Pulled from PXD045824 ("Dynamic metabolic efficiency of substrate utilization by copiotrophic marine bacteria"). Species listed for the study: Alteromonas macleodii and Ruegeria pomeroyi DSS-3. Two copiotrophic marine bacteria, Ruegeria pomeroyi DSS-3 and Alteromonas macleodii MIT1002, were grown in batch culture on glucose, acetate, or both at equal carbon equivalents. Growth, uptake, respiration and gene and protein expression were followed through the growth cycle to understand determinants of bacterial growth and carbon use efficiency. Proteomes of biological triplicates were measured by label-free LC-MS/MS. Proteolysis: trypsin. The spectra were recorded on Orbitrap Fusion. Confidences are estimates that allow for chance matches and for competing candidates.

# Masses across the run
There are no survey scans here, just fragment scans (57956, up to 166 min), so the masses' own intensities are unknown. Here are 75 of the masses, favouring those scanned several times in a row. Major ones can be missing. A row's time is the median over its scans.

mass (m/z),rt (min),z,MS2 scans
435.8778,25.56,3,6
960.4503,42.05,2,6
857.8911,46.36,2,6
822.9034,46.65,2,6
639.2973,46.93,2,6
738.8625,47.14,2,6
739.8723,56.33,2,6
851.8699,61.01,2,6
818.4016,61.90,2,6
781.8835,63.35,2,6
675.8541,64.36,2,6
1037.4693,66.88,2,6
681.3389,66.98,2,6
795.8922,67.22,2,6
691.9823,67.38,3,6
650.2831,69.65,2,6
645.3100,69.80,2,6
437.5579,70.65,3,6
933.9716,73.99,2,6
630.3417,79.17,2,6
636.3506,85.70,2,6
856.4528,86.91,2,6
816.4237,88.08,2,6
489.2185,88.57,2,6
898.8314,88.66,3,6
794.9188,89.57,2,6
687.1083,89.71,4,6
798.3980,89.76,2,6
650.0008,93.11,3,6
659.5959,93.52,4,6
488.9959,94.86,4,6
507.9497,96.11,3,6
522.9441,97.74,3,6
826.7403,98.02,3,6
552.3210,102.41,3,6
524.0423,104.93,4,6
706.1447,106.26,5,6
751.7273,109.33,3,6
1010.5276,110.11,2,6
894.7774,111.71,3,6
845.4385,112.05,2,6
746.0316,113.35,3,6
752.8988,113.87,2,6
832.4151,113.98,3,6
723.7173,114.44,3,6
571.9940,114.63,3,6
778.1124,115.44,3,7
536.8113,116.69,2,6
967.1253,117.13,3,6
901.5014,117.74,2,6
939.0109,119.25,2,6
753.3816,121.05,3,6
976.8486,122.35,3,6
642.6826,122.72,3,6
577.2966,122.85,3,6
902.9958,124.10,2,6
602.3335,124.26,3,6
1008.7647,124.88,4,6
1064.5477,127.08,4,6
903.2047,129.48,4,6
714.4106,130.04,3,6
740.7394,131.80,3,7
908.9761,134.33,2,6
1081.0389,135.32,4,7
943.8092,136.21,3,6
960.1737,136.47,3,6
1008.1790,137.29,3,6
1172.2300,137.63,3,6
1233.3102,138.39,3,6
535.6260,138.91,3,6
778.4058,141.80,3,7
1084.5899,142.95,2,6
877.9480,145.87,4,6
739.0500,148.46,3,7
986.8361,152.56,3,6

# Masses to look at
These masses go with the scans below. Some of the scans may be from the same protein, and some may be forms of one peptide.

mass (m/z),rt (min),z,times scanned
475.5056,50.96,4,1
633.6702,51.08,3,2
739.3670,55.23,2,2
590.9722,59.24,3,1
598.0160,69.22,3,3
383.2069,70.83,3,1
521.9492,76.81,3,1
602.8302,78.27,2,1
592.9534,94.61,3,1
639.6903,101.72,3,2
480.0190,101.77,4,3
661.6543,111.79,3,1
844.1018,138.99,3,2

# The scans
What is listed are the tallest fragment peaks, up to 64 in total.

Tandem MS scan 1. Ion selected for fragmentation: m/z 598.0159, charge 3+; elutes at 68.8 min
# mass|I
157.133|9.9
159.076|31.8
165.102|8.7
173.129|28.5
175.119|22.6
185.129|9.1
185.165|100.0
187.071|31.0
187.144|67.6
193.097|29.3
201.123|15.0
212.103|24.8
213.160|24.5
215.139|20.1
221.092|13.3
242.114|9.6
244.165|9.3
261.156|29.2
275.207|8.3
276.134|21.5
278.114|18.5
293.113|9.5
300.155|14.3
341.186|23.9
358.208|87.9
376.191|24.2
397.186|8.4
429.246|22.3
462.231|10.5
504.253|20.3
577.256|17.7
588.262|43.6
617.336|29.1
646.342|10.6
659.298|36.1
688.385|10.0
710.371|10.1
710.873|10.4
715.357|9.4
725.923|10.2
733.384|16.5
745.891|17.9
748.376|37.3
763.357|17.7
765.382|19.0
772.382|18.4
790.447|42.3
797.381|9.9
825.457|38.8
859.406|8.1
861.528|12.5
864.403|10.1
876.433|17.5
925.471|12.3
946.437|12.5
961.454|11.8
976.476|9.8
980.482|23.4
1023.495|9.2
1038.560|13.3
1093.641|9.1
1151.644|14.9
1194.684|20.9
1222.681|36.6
Sequence: VIEETQRPAIILAPNK
ID confidence: very likely, 90%
Not ruled out: -
Source protein: UvrABC system protein B (uvrB, Q5LVZ9)
Fragment annotation: 261.16 y2, 358.21 y3, 429.25 y4, 725.92 y13^2, 790.45 y14^2, 213.16 b2, 341.19 y3-NH3, 185.17 a2

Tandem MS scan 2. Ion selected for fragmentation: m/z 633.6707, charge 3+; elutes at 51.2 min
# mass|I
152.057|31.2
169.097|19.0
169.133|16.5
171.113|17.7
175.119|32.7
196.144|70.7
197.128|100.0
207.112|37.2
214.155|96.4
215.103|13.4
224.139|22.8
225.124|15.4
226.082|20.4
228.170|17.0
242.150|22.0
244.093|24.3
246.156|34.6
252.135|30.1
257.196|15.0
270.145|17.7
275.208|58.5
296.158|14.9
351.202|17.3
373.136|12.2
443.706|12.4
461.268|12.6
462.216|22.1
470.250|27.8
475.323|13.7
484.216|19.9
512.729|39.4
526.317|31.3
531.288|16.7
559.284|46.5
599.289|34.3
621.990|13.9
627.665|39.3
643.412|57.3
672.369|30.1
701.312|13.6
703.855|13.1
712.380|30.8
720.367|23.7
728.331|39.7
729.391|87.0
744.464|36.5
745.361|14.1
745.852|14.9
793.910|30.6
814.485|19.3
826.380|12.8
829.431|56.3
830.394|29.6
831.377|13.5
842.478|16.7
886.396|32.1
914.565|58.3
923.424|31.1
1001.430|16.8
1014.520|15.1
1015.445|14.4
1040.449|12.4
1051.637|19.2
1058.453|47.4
Sequence: QIAYNEEHGITPATVKK
ID confidence: near certain, 99%
Not ruled out: -
Source protein: UvrABC system protein B (uvrB, Q5LVZ9)
Fragment annotation: 275.21 y2, 475.32 y4, 643.41 y6, 744.46 y7, 914.57 y9, 526.32 y10^2, 712.38 y13^2, 793.91 y14^2, 829.43 y15^2, 242.15 b2, 257.20 y2-H2O, 224.14 b2-H2O, 225.12 b2-NH3, 296.16 b3-NH3, 484.22 b8-H2O^2, 512.73 b9-H2O^2, 214.16 a2, 627.67 p-H2O^3, 252.14 TPA-H2O internal, 270.15 TPA internal, 373.14 NEE internal
Probably mixed in: SRDTVIGLGDGTEESHAR [z=3] - 175.12 y1, 246.16 y2, 470.25 y4, 559.28 b5, 599.29 y5, 672.37 b6, 728.33 y6, 729.39 b7, 842.48 b8, 886.40 y8, 1001.43 y9, 1014.52 b10, 1058.45 y10

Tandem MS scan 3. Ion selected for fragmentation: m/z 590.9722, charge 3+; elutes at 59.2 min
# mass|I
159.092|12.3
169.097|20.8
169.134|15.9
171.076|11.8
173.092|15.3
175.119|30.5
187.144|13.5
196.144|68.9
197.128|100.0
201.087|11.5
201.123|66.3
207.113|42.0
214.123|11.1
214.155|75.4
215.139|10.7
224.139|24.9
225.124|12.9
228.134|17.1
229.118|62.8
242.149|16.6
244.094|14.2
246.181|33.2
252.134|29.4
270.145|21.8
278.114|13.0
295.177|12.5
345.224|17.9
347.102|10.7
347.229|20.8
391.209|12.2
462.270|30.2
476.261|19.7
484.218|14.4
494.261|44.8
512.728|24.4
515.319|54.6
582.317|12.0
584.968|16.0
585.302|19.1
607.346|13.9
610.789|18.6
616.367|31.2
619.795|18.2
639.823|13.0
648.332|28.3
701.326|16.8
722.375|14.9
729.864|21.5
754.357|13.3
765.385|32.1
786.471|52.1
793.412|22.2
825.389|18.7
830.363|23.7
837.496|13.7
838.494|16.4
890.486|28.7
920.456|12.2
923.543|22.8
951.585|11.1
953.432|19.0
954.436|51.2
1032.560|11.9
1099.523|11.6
Relative to scan 2, this peptide measures about 128.10 Da lighter. Shared peaks include scan 2's b2. Shifted by that mass, divided by the ion's charge: scan 2's y4 to 347.23 (y3 here), y6 to 515.32 (y5 here), y7 to 616.37 (y6 here), y9 to 786.47 (y8 here), y10^2 to 462.27 (y9^2 here).
Sequence: QIAYNEEHGITPATVK
ID confidence: near certain, 99%
Not ruled out: -
Source protein: UvrABC system protein B (uvrB, Q5LVZ9)
Fragment annotation: 246.18 y2, 347.23 y3, 515.32 y5, 616.37 y6, 786.47 y8, 462.27 y9^2, 648.33 y12^2, 729.86 y13^2, 765.39 y14^2, 242.15 b2, 201.12 y4-NH3^2, 639.82 y12-NH3^2, 224.14 b2-H2O, 225.12 b2-NH3, 295.18 b3-H2O, 701.33 b6-H2O, 830.36 b7-H2O, 484.22 b8-H2O^2, 512.73 b9-H2O^2, 619.80 b11-H2O^2, 754.36 b14-H2O^2, 214.16 a2, 584.97 p-H2O^3, 585.30 p-NH3^3, 169.10 PA internal, 173.09 AT internal, 187.14 IT-CO internal, 197.13 IT-H2O internal, 215.14 IT internal, 244.09 NE internal, 252.13 TPA-H2O internal, 270.15 TPA internal, 278.11 YN internal

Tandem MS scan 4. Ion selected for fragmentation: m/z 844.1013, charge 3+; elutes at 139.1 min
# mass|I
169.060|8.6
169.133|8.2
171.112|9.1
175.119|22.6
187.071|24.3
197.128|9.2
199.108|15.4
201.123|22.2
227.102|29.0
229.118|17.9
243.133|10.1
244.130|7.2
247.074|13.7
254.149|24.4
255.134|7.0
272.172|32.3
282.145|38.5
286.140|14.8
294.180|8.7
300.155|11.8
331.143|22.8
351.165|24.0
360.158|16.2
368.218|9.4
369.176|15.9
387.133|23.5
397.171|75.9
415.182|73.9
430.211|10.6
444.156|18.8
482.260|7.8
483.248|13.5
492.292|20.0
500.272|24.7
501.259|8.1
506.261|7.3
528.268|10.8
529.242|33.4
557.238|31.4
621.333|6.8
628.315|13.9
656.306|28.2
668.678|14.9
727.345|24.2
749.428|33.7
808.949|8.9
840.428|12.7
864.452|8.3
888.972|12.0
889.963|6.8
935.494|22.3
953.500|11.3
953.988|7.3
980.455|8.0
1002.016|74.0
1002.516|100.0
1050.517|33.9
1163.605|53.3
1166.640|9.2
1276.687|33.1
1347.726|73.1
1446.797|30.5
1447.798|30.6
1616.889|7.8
Sequence: EGLDIPEC(cam)GLVAILDADKEGFLR
ID confidence: near certain, 99%
Not ruled out: -
Source protein: UvrABC system protein B (uvrB, Q5LVZ9)
Fragment annotation: 175.12 y1, 492.29 y4, 621.33 y5, 749.43 y6, 864.45 y7, 935.49 y8, 1050.52 y9, 1163.61 y10, 1276.69 y11, 1347.73 y12, 1446.80 y13, 1616.89 y15, 808.95 y15^2, 888.97 y16^2, 1002.02 y18^2, 187.07 b2, 300.16 b3, 415.18 b4, 528.27 b5, 169.06 b2-H2O, 282.15 b3-H2O, 397.17 b4-H2O, 500.27 a5, 171.11 GL internal, 199.11 PE-CO internal, 201.12 LD-CO internal, 227.10 PE internal, 229.12 LD internal, 244.13 DK internal, 286.14 GLD internal, 331.14 C(cam)GL internal, 387.13 PEC(cam) internal, 430.21 C(cam)GLV internal, 444.16 PEC(cam)G internal, 557.24 PEC(cam)GL internal, 656.31 PEC(cam)GLV internal, 1002.52 y18^2 isotope, 1447.80 y13 isotope

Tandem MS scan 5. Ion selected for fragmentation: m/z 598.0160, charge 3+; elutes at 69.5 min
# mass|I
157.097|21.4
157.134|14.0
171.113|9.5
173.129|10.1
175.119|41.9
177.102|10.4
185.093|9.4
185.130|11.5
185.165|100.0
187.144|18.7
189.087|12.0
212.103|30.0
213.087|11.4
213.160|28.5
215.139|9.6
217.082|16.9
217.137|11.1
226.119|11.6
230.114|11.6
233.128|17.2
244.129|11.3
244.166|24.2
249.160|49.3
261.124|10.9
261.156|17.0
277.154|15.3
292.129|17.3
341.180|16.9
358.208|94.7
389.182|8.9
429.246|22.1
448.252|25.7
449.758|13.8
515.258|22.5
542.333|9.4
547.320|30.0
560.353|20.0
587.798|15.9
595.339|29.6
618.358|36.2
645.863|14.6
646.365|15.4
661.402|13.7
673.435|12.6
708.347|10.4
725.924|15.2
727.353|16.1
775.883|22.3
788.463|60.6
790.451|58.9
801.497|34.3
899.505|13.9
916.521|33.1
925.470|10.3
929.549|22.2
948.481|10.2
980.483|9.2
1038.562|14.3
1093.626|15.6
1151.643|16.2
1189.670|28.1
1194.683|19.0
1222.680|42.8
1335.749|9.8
Same precursor as scan 1. Shared peaks include scan 1's b2, y2, y3, y4, y13^2 and y14^2.
Sequence: VIEETQRPAIILAPNK
ID confidence: very likely, 90%
Not ruled out: -
Source protein: UvrABC system protein B (uvrB, Q5LVZ9)
Fragment annotation: 261.16 y2, 358.21 y3, 429.25 y4, 542.33 y5, 661.40 y12^2, 725.92 y13^2, 790.45 y14^2, 213.16 b2, 244.13 y2-NH3, 341.18 y3-NH3, 185.17 a2, 515.26 ETQR internal

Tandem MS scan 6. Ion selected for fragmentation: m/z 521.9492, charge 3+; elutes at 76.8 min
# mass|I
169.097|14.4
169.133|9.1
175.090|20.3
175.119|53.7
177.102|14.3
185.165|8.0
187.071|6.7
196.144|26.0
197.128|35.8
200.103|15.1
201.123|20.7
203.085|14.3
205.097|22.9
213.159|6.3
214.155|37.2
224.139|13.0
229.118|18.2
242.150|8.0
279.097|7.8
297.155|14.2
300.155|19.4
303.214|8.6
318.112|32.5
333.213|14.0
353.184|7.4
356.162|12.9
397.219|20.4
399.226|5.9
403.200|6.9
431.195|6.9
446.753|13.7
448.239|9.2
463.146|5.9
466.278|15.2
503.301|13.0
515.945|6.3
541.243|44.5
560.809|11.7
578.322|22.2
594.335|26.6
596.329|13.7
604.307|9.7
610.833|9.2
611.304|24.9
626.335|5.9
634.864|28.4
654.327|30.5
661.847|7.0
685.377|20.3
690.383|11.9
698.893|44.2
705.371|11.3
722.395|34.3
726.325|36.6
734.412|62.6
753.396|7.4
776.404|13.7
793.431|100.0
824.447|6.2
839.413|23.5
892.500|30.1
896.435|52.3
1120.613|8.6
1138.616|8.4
Sequence: QIMADLVAQQYKR
ID confidence: near certain, 99%
Not ruled out: -
Source protein: UvrABC system protein B (uvrB, Q5LVZ9)
Fragment annotation: 175.12 y1, 303.21 y2, 466.28 y3, 594.34 y4, 722.40 y5, 793.43 y6, 397.22 y6^2, 892.50 y7, 446.75 y7^2, 1120.61 y9, 560.81 y9^2, 596.33 y10^2, 661.85 y11^2, 242.15 b2, 705.37 y5-NH3, 353.18 y5-NH3^2, 776.40 y6-NH3, 224.14 b2-H2O, 356.16 b3-NH3, 541.24 b5-H2O, 654.33 b6-H2O, 753.40 b7-H2O, 214.16 a2, 515.95 p-H2O^3, 175.09 MA-CO internal, 185.17 LV-CO internal, 187.07 AD internal, 200.10 AQ internal, 201.12 DL-CO internal, 203.09 MA internal, 213.16 LV internal, 229.12 DL internal, 300.16 ADL internal, 318.11 MAD internal, 399.23 ADLV internal, 431.20 IMAD internal

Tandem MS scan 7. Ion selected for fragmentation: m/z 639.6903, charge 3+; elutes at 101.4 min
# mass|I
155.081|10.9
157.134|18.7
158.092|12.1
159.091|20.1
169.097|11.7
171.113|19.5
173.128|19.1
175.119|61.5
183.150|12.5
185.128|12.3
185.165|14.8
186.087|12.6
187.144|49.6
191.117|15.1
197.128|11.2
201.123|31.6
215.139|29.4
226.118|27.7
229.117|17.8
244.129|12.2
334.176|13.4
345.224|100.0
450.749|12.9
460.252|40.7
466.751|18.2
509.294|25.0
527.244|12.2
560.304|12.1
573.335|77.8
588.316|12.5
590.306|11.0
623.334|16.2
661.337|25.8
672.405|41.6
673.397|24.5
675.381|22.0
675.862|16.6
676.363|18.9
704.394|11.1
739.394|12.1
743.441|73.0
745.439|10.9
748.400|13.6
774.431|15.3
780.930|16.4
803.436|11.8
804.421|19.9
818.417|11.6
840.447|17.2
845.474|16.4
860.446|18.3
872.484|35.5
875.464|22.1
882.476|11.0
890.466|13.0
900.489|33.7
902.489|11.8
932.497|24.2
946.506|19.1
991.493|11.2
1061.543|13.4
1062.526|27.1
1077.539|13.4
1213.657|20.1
Sequence: IDKPLHGGNLEAVLDGLR
ID confidence: near certain, 99%
Not ruled out: -
Source protein: UvrABC system protein B (uvrB, Q5LVZ9)
Fragment annotation: 175.12 y1, 345.22 y3, 460.25 y4, 573.34 y5, 672.41 y6, 743.44 y7, 872.48 y8, 1213.66 y12, 675.86 y13^2, 780.93 y15^2, 902.49 y17^2, 229.12 b2, 932.50 b9, 466.75 b9^2, 623.33 b12^2, 158.09 y1-NH3, 201.12 a2, 171.11 AV internal, 244.13 DK internal, 676.36 y13^2 isotope

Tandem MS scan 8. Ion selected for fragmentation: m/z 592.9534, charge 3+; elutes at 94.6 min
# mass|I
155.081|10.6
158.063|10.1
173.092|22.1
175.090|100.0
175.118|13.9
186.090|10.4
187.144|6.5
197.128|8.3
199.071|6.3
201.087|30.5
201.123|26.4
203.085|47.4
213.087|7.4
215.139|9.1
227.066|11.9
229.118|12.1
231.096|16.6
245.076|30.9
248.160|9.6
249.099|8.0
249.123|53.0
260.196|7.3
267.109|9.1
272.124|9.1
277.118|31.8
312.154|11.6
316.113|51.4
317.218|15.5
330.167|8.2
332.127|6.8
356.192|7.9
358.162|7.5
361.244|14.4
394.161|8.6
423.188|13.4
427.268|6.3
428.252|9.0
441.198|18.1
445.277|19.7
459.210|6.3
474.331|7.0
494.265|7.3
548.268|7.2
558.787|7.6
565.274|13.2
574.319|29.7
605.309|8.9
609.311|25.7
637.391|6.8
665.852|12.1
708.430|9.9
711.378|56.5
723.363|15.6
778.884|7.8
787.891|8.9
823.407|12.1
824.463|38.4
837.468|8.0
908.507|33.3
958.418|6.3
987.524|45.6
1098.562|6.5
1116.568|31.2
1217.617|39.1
Sequence: MAEDLTEYLHEQGIK
ID confidence: near certain, 99%
Not ruled out: -
Source protein: UvrABC system protein B (uvrB, Q5LVZ9)
Fragment annotation: 260.20 y2, 317.22 y3, 445.28 y4, 574.32 y5, 711.38 y6, 356.19 y6^2, 824.46 y7, 987.52 y8, 494.27 y8^2, 1116.57 y9, 558.79 y9^2, 1217.62 y10, 609.31 y10^2, 665.85 y11^2, 723.36 y12^2, 787.89 y13^2, 823.41 y14^2, 203.09 b2, 332.13 b3, 427.27 y4-H2O, 428.25 y4-NH3, 1098.56 y9-H2O, 778.88 y13-H2O^2, 175.09 a2, 173.09 AE-CO internal, 187.14 LT-CO internal, 197.13 LT-H2O internal, 201.09 AE internal, 201.12 DL-CO internal, 213.09 TE-H2O internal, 215.14 LT internal, 227.07 ED-H2O internal, 229.12 DL internal, 231.10 TE internal, 245.08 ED internal, 249.10 HE-H2O internal, 267.11 HE internal, 312.15 DLT-H2O internal, 316.11 AED internal, 330.17 DLT internal, 358.16 EDL internal, 394.16 TEY internal, 459.21 EDLT internal

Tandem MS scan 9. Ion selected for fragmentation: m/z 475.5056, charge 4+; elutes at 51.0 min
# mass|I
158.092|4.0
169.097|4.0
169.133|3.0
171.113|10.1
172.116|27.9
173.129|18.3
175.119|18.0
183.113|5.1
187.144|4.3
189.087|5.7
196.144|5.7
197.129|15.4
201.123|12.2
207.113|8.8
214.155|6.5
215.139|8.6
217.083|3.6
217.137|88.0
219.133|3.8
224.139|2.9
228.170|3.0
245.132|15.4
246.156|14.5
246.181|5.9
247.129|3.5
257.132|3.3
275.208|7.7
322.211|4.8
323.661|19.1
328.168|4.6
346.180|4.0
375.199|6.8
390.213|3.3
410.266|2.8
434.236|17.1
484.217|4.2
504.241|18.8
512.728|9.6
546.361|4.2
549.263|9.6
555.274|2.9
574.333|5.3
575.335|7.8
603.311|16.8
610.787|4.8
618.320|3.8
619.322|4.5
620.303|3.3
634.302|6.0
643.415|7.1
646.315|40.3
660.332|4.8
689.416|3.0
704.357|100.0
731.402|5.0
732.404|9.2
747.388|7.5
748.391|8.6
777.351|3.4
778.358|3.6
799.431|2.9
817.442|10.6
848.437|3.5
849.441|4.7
Sequence: QIAYNEEHGITPATVKK
ID confidence: toss-up, 60%
Not ruled out: -
Source protein: UvrABC system protein B (uvrB, Q5LVZ9), if the peptide is right
Fragment annotation: 275.21 y2, 546.36 y5, 643.42 y6, 322.21 y6^2, 224.14 b2-H2O, 484.22 b8-H2O^2, 512.73 b9-H2O^2, 214.16 a2
Probably mixed in: GLMPDGTTR [z=2] - 171.11 b2, 175.12 y1, 434.24 y4, 549.26 y5, 646.32 y6, 777.35 y7

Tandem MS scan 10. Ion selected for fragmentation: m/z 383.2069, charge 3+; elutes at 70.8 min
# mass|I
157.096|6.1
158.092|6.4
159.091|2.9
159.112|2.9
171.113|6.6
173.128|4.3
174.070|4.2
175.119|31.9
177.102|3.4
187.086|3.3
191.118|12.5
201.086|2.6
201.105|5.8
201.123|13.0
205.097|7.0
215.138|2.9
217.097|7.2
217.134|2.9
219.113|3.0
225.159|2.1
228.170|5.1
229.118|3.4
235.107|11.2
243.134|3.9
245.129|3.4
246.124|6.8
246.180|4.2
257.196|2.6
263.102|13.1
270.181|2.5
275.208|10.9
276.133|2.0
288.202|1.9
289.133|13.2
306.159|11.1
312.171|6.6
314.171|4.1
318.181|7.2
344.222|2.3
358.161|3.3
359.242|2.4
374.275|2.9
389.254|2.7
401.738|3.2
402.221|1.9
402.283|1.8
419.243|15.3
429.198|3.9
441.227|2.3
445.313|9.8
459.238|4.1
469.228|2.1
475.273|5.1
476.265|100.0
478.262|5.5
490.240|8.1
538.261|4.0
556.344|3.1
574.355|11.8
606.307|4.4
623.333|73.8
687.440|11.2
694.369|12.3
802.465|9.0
Sequence: no confident match

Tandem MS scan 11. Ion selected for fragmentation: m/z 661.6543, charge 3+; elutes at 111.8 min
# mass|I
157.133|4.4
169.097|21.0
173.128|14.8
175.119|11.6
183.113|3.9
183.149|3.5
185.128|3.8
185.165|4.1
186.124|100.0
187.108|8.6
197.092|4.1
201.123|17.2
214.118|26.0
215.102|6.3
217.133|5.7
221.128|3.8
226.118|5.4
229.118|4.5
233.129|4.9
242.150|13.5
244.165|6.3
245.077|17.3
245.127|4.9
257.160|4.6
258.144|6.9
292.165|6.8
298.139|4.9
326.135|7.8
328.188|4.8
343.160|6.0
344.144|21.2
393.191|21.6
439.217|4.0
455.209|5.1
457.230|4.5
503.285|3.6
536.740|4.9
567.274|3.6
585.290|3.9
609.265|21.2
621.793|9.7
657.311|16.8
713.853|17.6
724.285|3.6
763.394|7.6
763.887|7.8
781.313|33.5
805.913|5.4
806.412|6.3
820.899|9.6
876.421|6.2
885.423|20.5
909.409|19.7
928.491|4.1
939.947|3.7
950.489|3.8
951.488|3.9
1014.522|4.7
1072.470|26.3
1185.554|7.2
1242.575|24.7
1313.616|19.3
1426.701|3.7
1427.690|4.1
Sequence: NVEDVLAGLYKGDTDMSR
ID confidence: near certain, 99%
Not ruled out: -
Source protein: UvrABC system protein B (uvrB, Q5LVZ9)
Fragment annotation: 175.12 y1, 393.19 y3, 609.27 y5, 781.31 y7, 909.41 y8, 455.21 y8^2, 1072.47 y9, 536.74 y9^2, 1185.55 y10, 1242.58 y11, 621.79 y11^2, 1313.62 y12, 657.31 y12^2, 1426.70 y13, 713.85 y13^2, 763.39 y14^2, 820.90 y15^2, 885.42 y16^2, 214.12 b2, 343.16 b3, 245.13 y2-NH3, 876.42 y16-H2O^2, 197.09 b2-NH3, 326.14 b3-NH3, 186.12 a2, 157.13 LA-CO internal, 185.13 LA internal, 187.11 DV-CO internal, 201.12 VE-CO internal, 215.10 DV internal, 229.12 VE internal, 242.15 LAG internal, 245.08 ED internal, 292.17 YK internal, 328.19 DVL internal, 344.14 VED internal, 457.23 EDVL internal

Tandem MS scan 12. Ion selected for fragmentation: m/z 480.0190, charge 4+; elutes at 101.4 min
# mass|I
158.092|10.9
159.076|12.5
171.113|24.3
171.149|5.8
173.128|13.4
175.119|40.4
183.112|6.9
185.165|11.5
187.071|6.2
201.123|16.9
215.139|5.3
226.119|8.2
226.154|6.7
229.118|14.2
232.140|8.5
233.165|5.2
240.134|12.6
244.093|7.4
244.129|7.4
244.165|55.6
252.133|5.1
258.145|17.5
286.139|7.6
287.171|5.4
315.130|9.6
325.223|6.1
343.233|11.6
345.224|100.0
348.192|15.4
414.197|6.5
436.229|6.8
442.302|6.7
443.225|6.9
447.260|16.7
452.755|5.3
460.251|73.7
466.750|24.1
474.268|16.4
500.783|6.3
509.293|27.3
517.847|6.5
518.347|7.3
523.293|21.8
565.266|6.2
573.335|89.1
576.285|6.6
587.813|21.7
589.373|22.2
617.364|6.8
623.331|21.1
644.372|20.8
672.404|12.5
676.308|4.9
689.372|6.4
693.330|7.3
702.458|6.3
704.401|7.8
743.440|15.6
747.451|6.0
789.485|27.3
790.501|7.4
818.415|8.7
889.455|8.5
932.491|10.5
The same neutral mass as scan 7, at another charge and at about the same time. Recurring here: scan 7's b9^2, b12^2, y1, y3, y4, y5, y6 and y7.
Sequence: IDKPLHGGNLEAVLDGLR
ID confidence: near certain, 99%
Not ruled out: -
Source protein: UvrABC system protein B (uvrB, Q5LVZ9)
Fragment annotation: 175.12 y1, 345.22 y3, 460.25 y4, 573.34 y5, 287.17 y5^2, 672.40 y6, 743.44 y7, 229.12 b2, 704.40 b6, 932.49 b9, 466.75 b9^2, 523.29 b10^2, 587.81 b11^2, 623.33 b12^2, 158.09 y1-NH3, 443.23 y4-NH3, 201.12 a2, 226.15 KP internal, 244.13 DK internal, 286.14 LDG internal, 414.20 GNLE internal, 576.29 PLHGGN internal
Probably mixed in: GLSLFVVPK [z=2] - 171.11 b2, 244.17 y2, 258.15 b3, 343.23 y3, 442.30 y4, 589.37 y5, 617.36 b6, 702.46 y6, 789.49 y7

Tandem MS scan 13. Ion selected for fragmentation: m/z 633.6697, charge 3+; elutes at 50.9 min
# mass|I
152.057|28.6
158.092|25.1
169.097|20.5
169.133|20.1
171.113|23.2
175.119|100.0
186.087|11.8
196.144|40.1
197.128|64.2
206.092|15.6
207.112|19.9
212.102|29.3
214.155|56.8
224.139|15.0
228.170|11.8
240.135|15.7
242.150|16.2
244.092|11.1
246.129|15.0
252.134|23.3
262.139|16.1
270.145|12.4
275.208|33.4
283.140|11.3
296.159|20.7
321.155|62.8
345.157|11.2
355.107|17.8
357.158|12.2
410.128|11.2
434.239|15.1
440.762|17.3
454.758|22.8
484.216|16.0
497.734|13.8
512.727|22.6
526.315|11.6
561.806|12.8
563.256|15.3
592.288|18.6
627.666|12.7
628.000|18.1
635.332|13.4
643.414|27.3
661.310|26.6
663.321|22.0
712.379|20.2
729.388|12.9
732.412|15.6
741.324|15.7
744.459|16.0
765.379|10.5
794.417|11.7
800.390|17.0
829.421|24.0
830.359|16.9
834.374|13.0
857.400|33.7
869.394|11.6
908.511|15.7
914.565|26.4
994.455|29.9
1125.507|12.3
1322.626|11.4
Same precursor as scan 2 and at about the same time. Recurring here: scan 2's b2, y2, y6, y7, y9, y10^2, y13^2 and y15^2.
Sequence: QIAYNEEHGITPATVKK
ID confidence: very likely, 90%
Not ruled out: -
Source protein: UvrABC system protein B (uvrB, Q5LVZ9)
Fragment annotation: 275.21 y2, 643.41 y6, 744.46 y7, 914.57 y9, 526.32 y10^2, 712.38 y13^2, 829.42 y15^2, 242.15 b2, 224.14 b2-H2O, 296.16 b3-NH3, 830.36 b7-H2O, 484.22 b8-H2O^2, 512.73 b9-H2O^2, 214.16 a2, 627.67 p-H2O^3, 628.00 p-NH3^3, 252.13 TPA-H2O internal, 270.15 TPA internal

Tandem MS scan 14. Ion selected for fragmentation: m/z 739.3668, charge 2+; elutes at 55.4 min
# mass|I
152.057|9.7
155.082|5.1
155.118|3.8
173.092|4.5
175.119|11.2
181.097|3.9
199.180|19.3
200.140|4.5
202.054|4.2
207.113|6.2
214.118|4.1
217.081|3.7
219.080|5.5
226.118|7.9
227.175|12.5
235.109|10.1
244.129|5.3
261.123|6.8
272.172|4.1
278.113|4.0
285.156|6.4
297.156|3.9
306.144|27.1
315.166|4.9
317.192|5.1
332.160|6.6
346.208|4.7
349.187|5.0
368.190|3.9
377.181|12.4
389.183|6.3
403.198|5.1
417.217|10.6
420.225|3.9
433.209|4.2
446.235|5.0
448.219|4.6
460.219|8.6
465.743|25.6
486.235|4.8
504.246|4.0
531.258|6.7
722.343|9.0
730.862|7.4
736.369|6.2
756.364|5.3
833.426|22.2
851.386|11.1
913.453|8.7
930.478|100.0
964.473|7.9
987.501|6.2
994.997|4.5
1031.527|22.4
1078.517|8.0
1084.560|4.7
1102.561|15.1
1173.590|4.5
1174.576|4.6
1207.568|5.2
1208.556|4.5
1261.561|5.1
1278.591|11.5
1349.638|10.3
Sequence: KAAENLEFEEAAR
ID confidence: near certain, 99%
Not ruled out: -
Source protein: UvrABC system protein B (uvrB, Q5LVZ9)
Fragment annotation: 175.12 y1, 317.19 y3, 446.24 y4, 722.34 y6, 851.39 y7, 964.47 y8, 1078.52 y9, 1207.57 y10, 1278.59 y11, 1349.64 y12, 200.14 b2, 531.26 y9-NH3^2, 1261.56 y11-NH3, 730.86 p-NH3^2
Probably mixed in: AAYAATPPGAYAQAR [z=2] - 306.14 b3, 377.18 b4, 448.22 b5, 736.37 y7, 833.43 y8, 930.48 y9, 1031.53 y10, 1102.56 y11

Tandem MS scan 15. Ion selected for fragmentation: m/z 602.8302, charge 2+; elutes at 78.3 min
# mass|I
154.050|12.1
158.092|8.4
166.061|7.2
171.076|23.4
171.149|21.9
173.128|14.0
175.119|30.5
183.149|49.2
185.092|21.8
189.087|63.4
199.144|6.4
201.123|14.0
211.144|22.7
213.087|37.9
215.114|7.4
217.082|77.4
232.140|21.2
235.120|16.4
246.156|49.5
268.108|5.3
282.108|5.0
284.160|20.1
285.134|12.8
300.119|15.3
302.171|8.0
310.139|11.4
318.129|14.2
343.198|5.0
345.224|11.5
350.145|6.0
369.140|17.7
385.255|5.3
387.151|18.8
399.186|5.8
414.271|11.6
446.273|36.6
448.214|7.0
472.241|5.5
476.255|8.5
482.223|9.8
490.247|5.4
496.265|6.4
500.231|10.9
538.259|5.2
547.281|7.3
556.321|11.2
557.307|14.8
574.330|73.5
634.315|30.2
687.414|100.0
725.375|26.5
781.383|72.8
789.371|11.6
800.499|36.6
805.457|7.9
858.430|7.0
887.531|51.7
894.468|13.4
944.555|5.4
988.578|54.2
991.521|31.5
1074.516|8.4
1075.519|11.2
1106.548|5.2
Sequence: SETSLIQTIGR
ID confidence: near certain, 99%
Not ruled out: -
Source protein: UvrABC system protein B (uvrB, Q5LVZ9)
Fragment annotation: 175.12 y1, 232.14 y2, 345.22 y3, 446.27 y4, 574.33 y5, 687.41 y6, 800.50 y7, 887.53 y8, 988.58 y9, 217.08 b2, 318.13 b3, 158.09 y1-NH3, 215.11 y2-NH3, 556.32 y5-H2O, 557.31 y5-NH3, 300.12 b3-H2O, 387.15 b4-H2O, 500.23 b5-H2O, 189.09 a2, 173.13 SL-CO internal, 201.12 SL internal, 284.16 TSL-H2O internal, 302.17 TSL internal, 343.20 IQT internal

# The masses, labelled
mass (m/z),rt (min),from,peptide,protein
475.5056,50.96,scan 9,QIAYNEEHGITPATVKK (uncertain),"uvrB, if the peptide is right"
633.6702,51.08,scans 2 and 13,QIAYNEEHGITPATVKK,uvrB
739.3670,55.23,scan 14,KAAENLEFEEAAR,uvrB
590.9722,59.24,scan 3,QIAYNEEHGITPATVK,uvrB
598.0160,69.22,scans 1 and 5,VIEETQRPAIILAPNK,uvrB
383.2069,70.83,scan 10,unknown,-
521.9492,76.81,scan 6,QIMADLVAQQYKR,uvrB
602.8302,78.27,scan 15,SETSLIQTIGR,uvrB
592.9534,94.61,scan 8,MAEDLTEYLHEQGIK,uvrB
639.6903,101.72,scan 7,IDKPLHGGNLEAVLDGLR,uvrB
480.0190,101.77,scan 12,IDKPLHGGNLEAVLDGLR,uvrB
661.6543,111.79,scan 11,NVEDVLAGLYKGDTDMSR,uvrB
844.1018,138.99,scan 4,EGLDIPEC(cam)GLVAILDADKEGFLR,uvrB

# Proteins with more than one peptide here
- Scans 1, 2, 3, 4, 5, 6, 7, 8, 11, 12, 13, 14 and 15: 10 peptides of UvrABC system protein B (uvrB, Q5LVZ9). These scans cover residues 79-94, 198-210, 485-499, 535-568, 602-636, 641-658 and 663-675 of its 732 residues. Scan 9 may belong here too.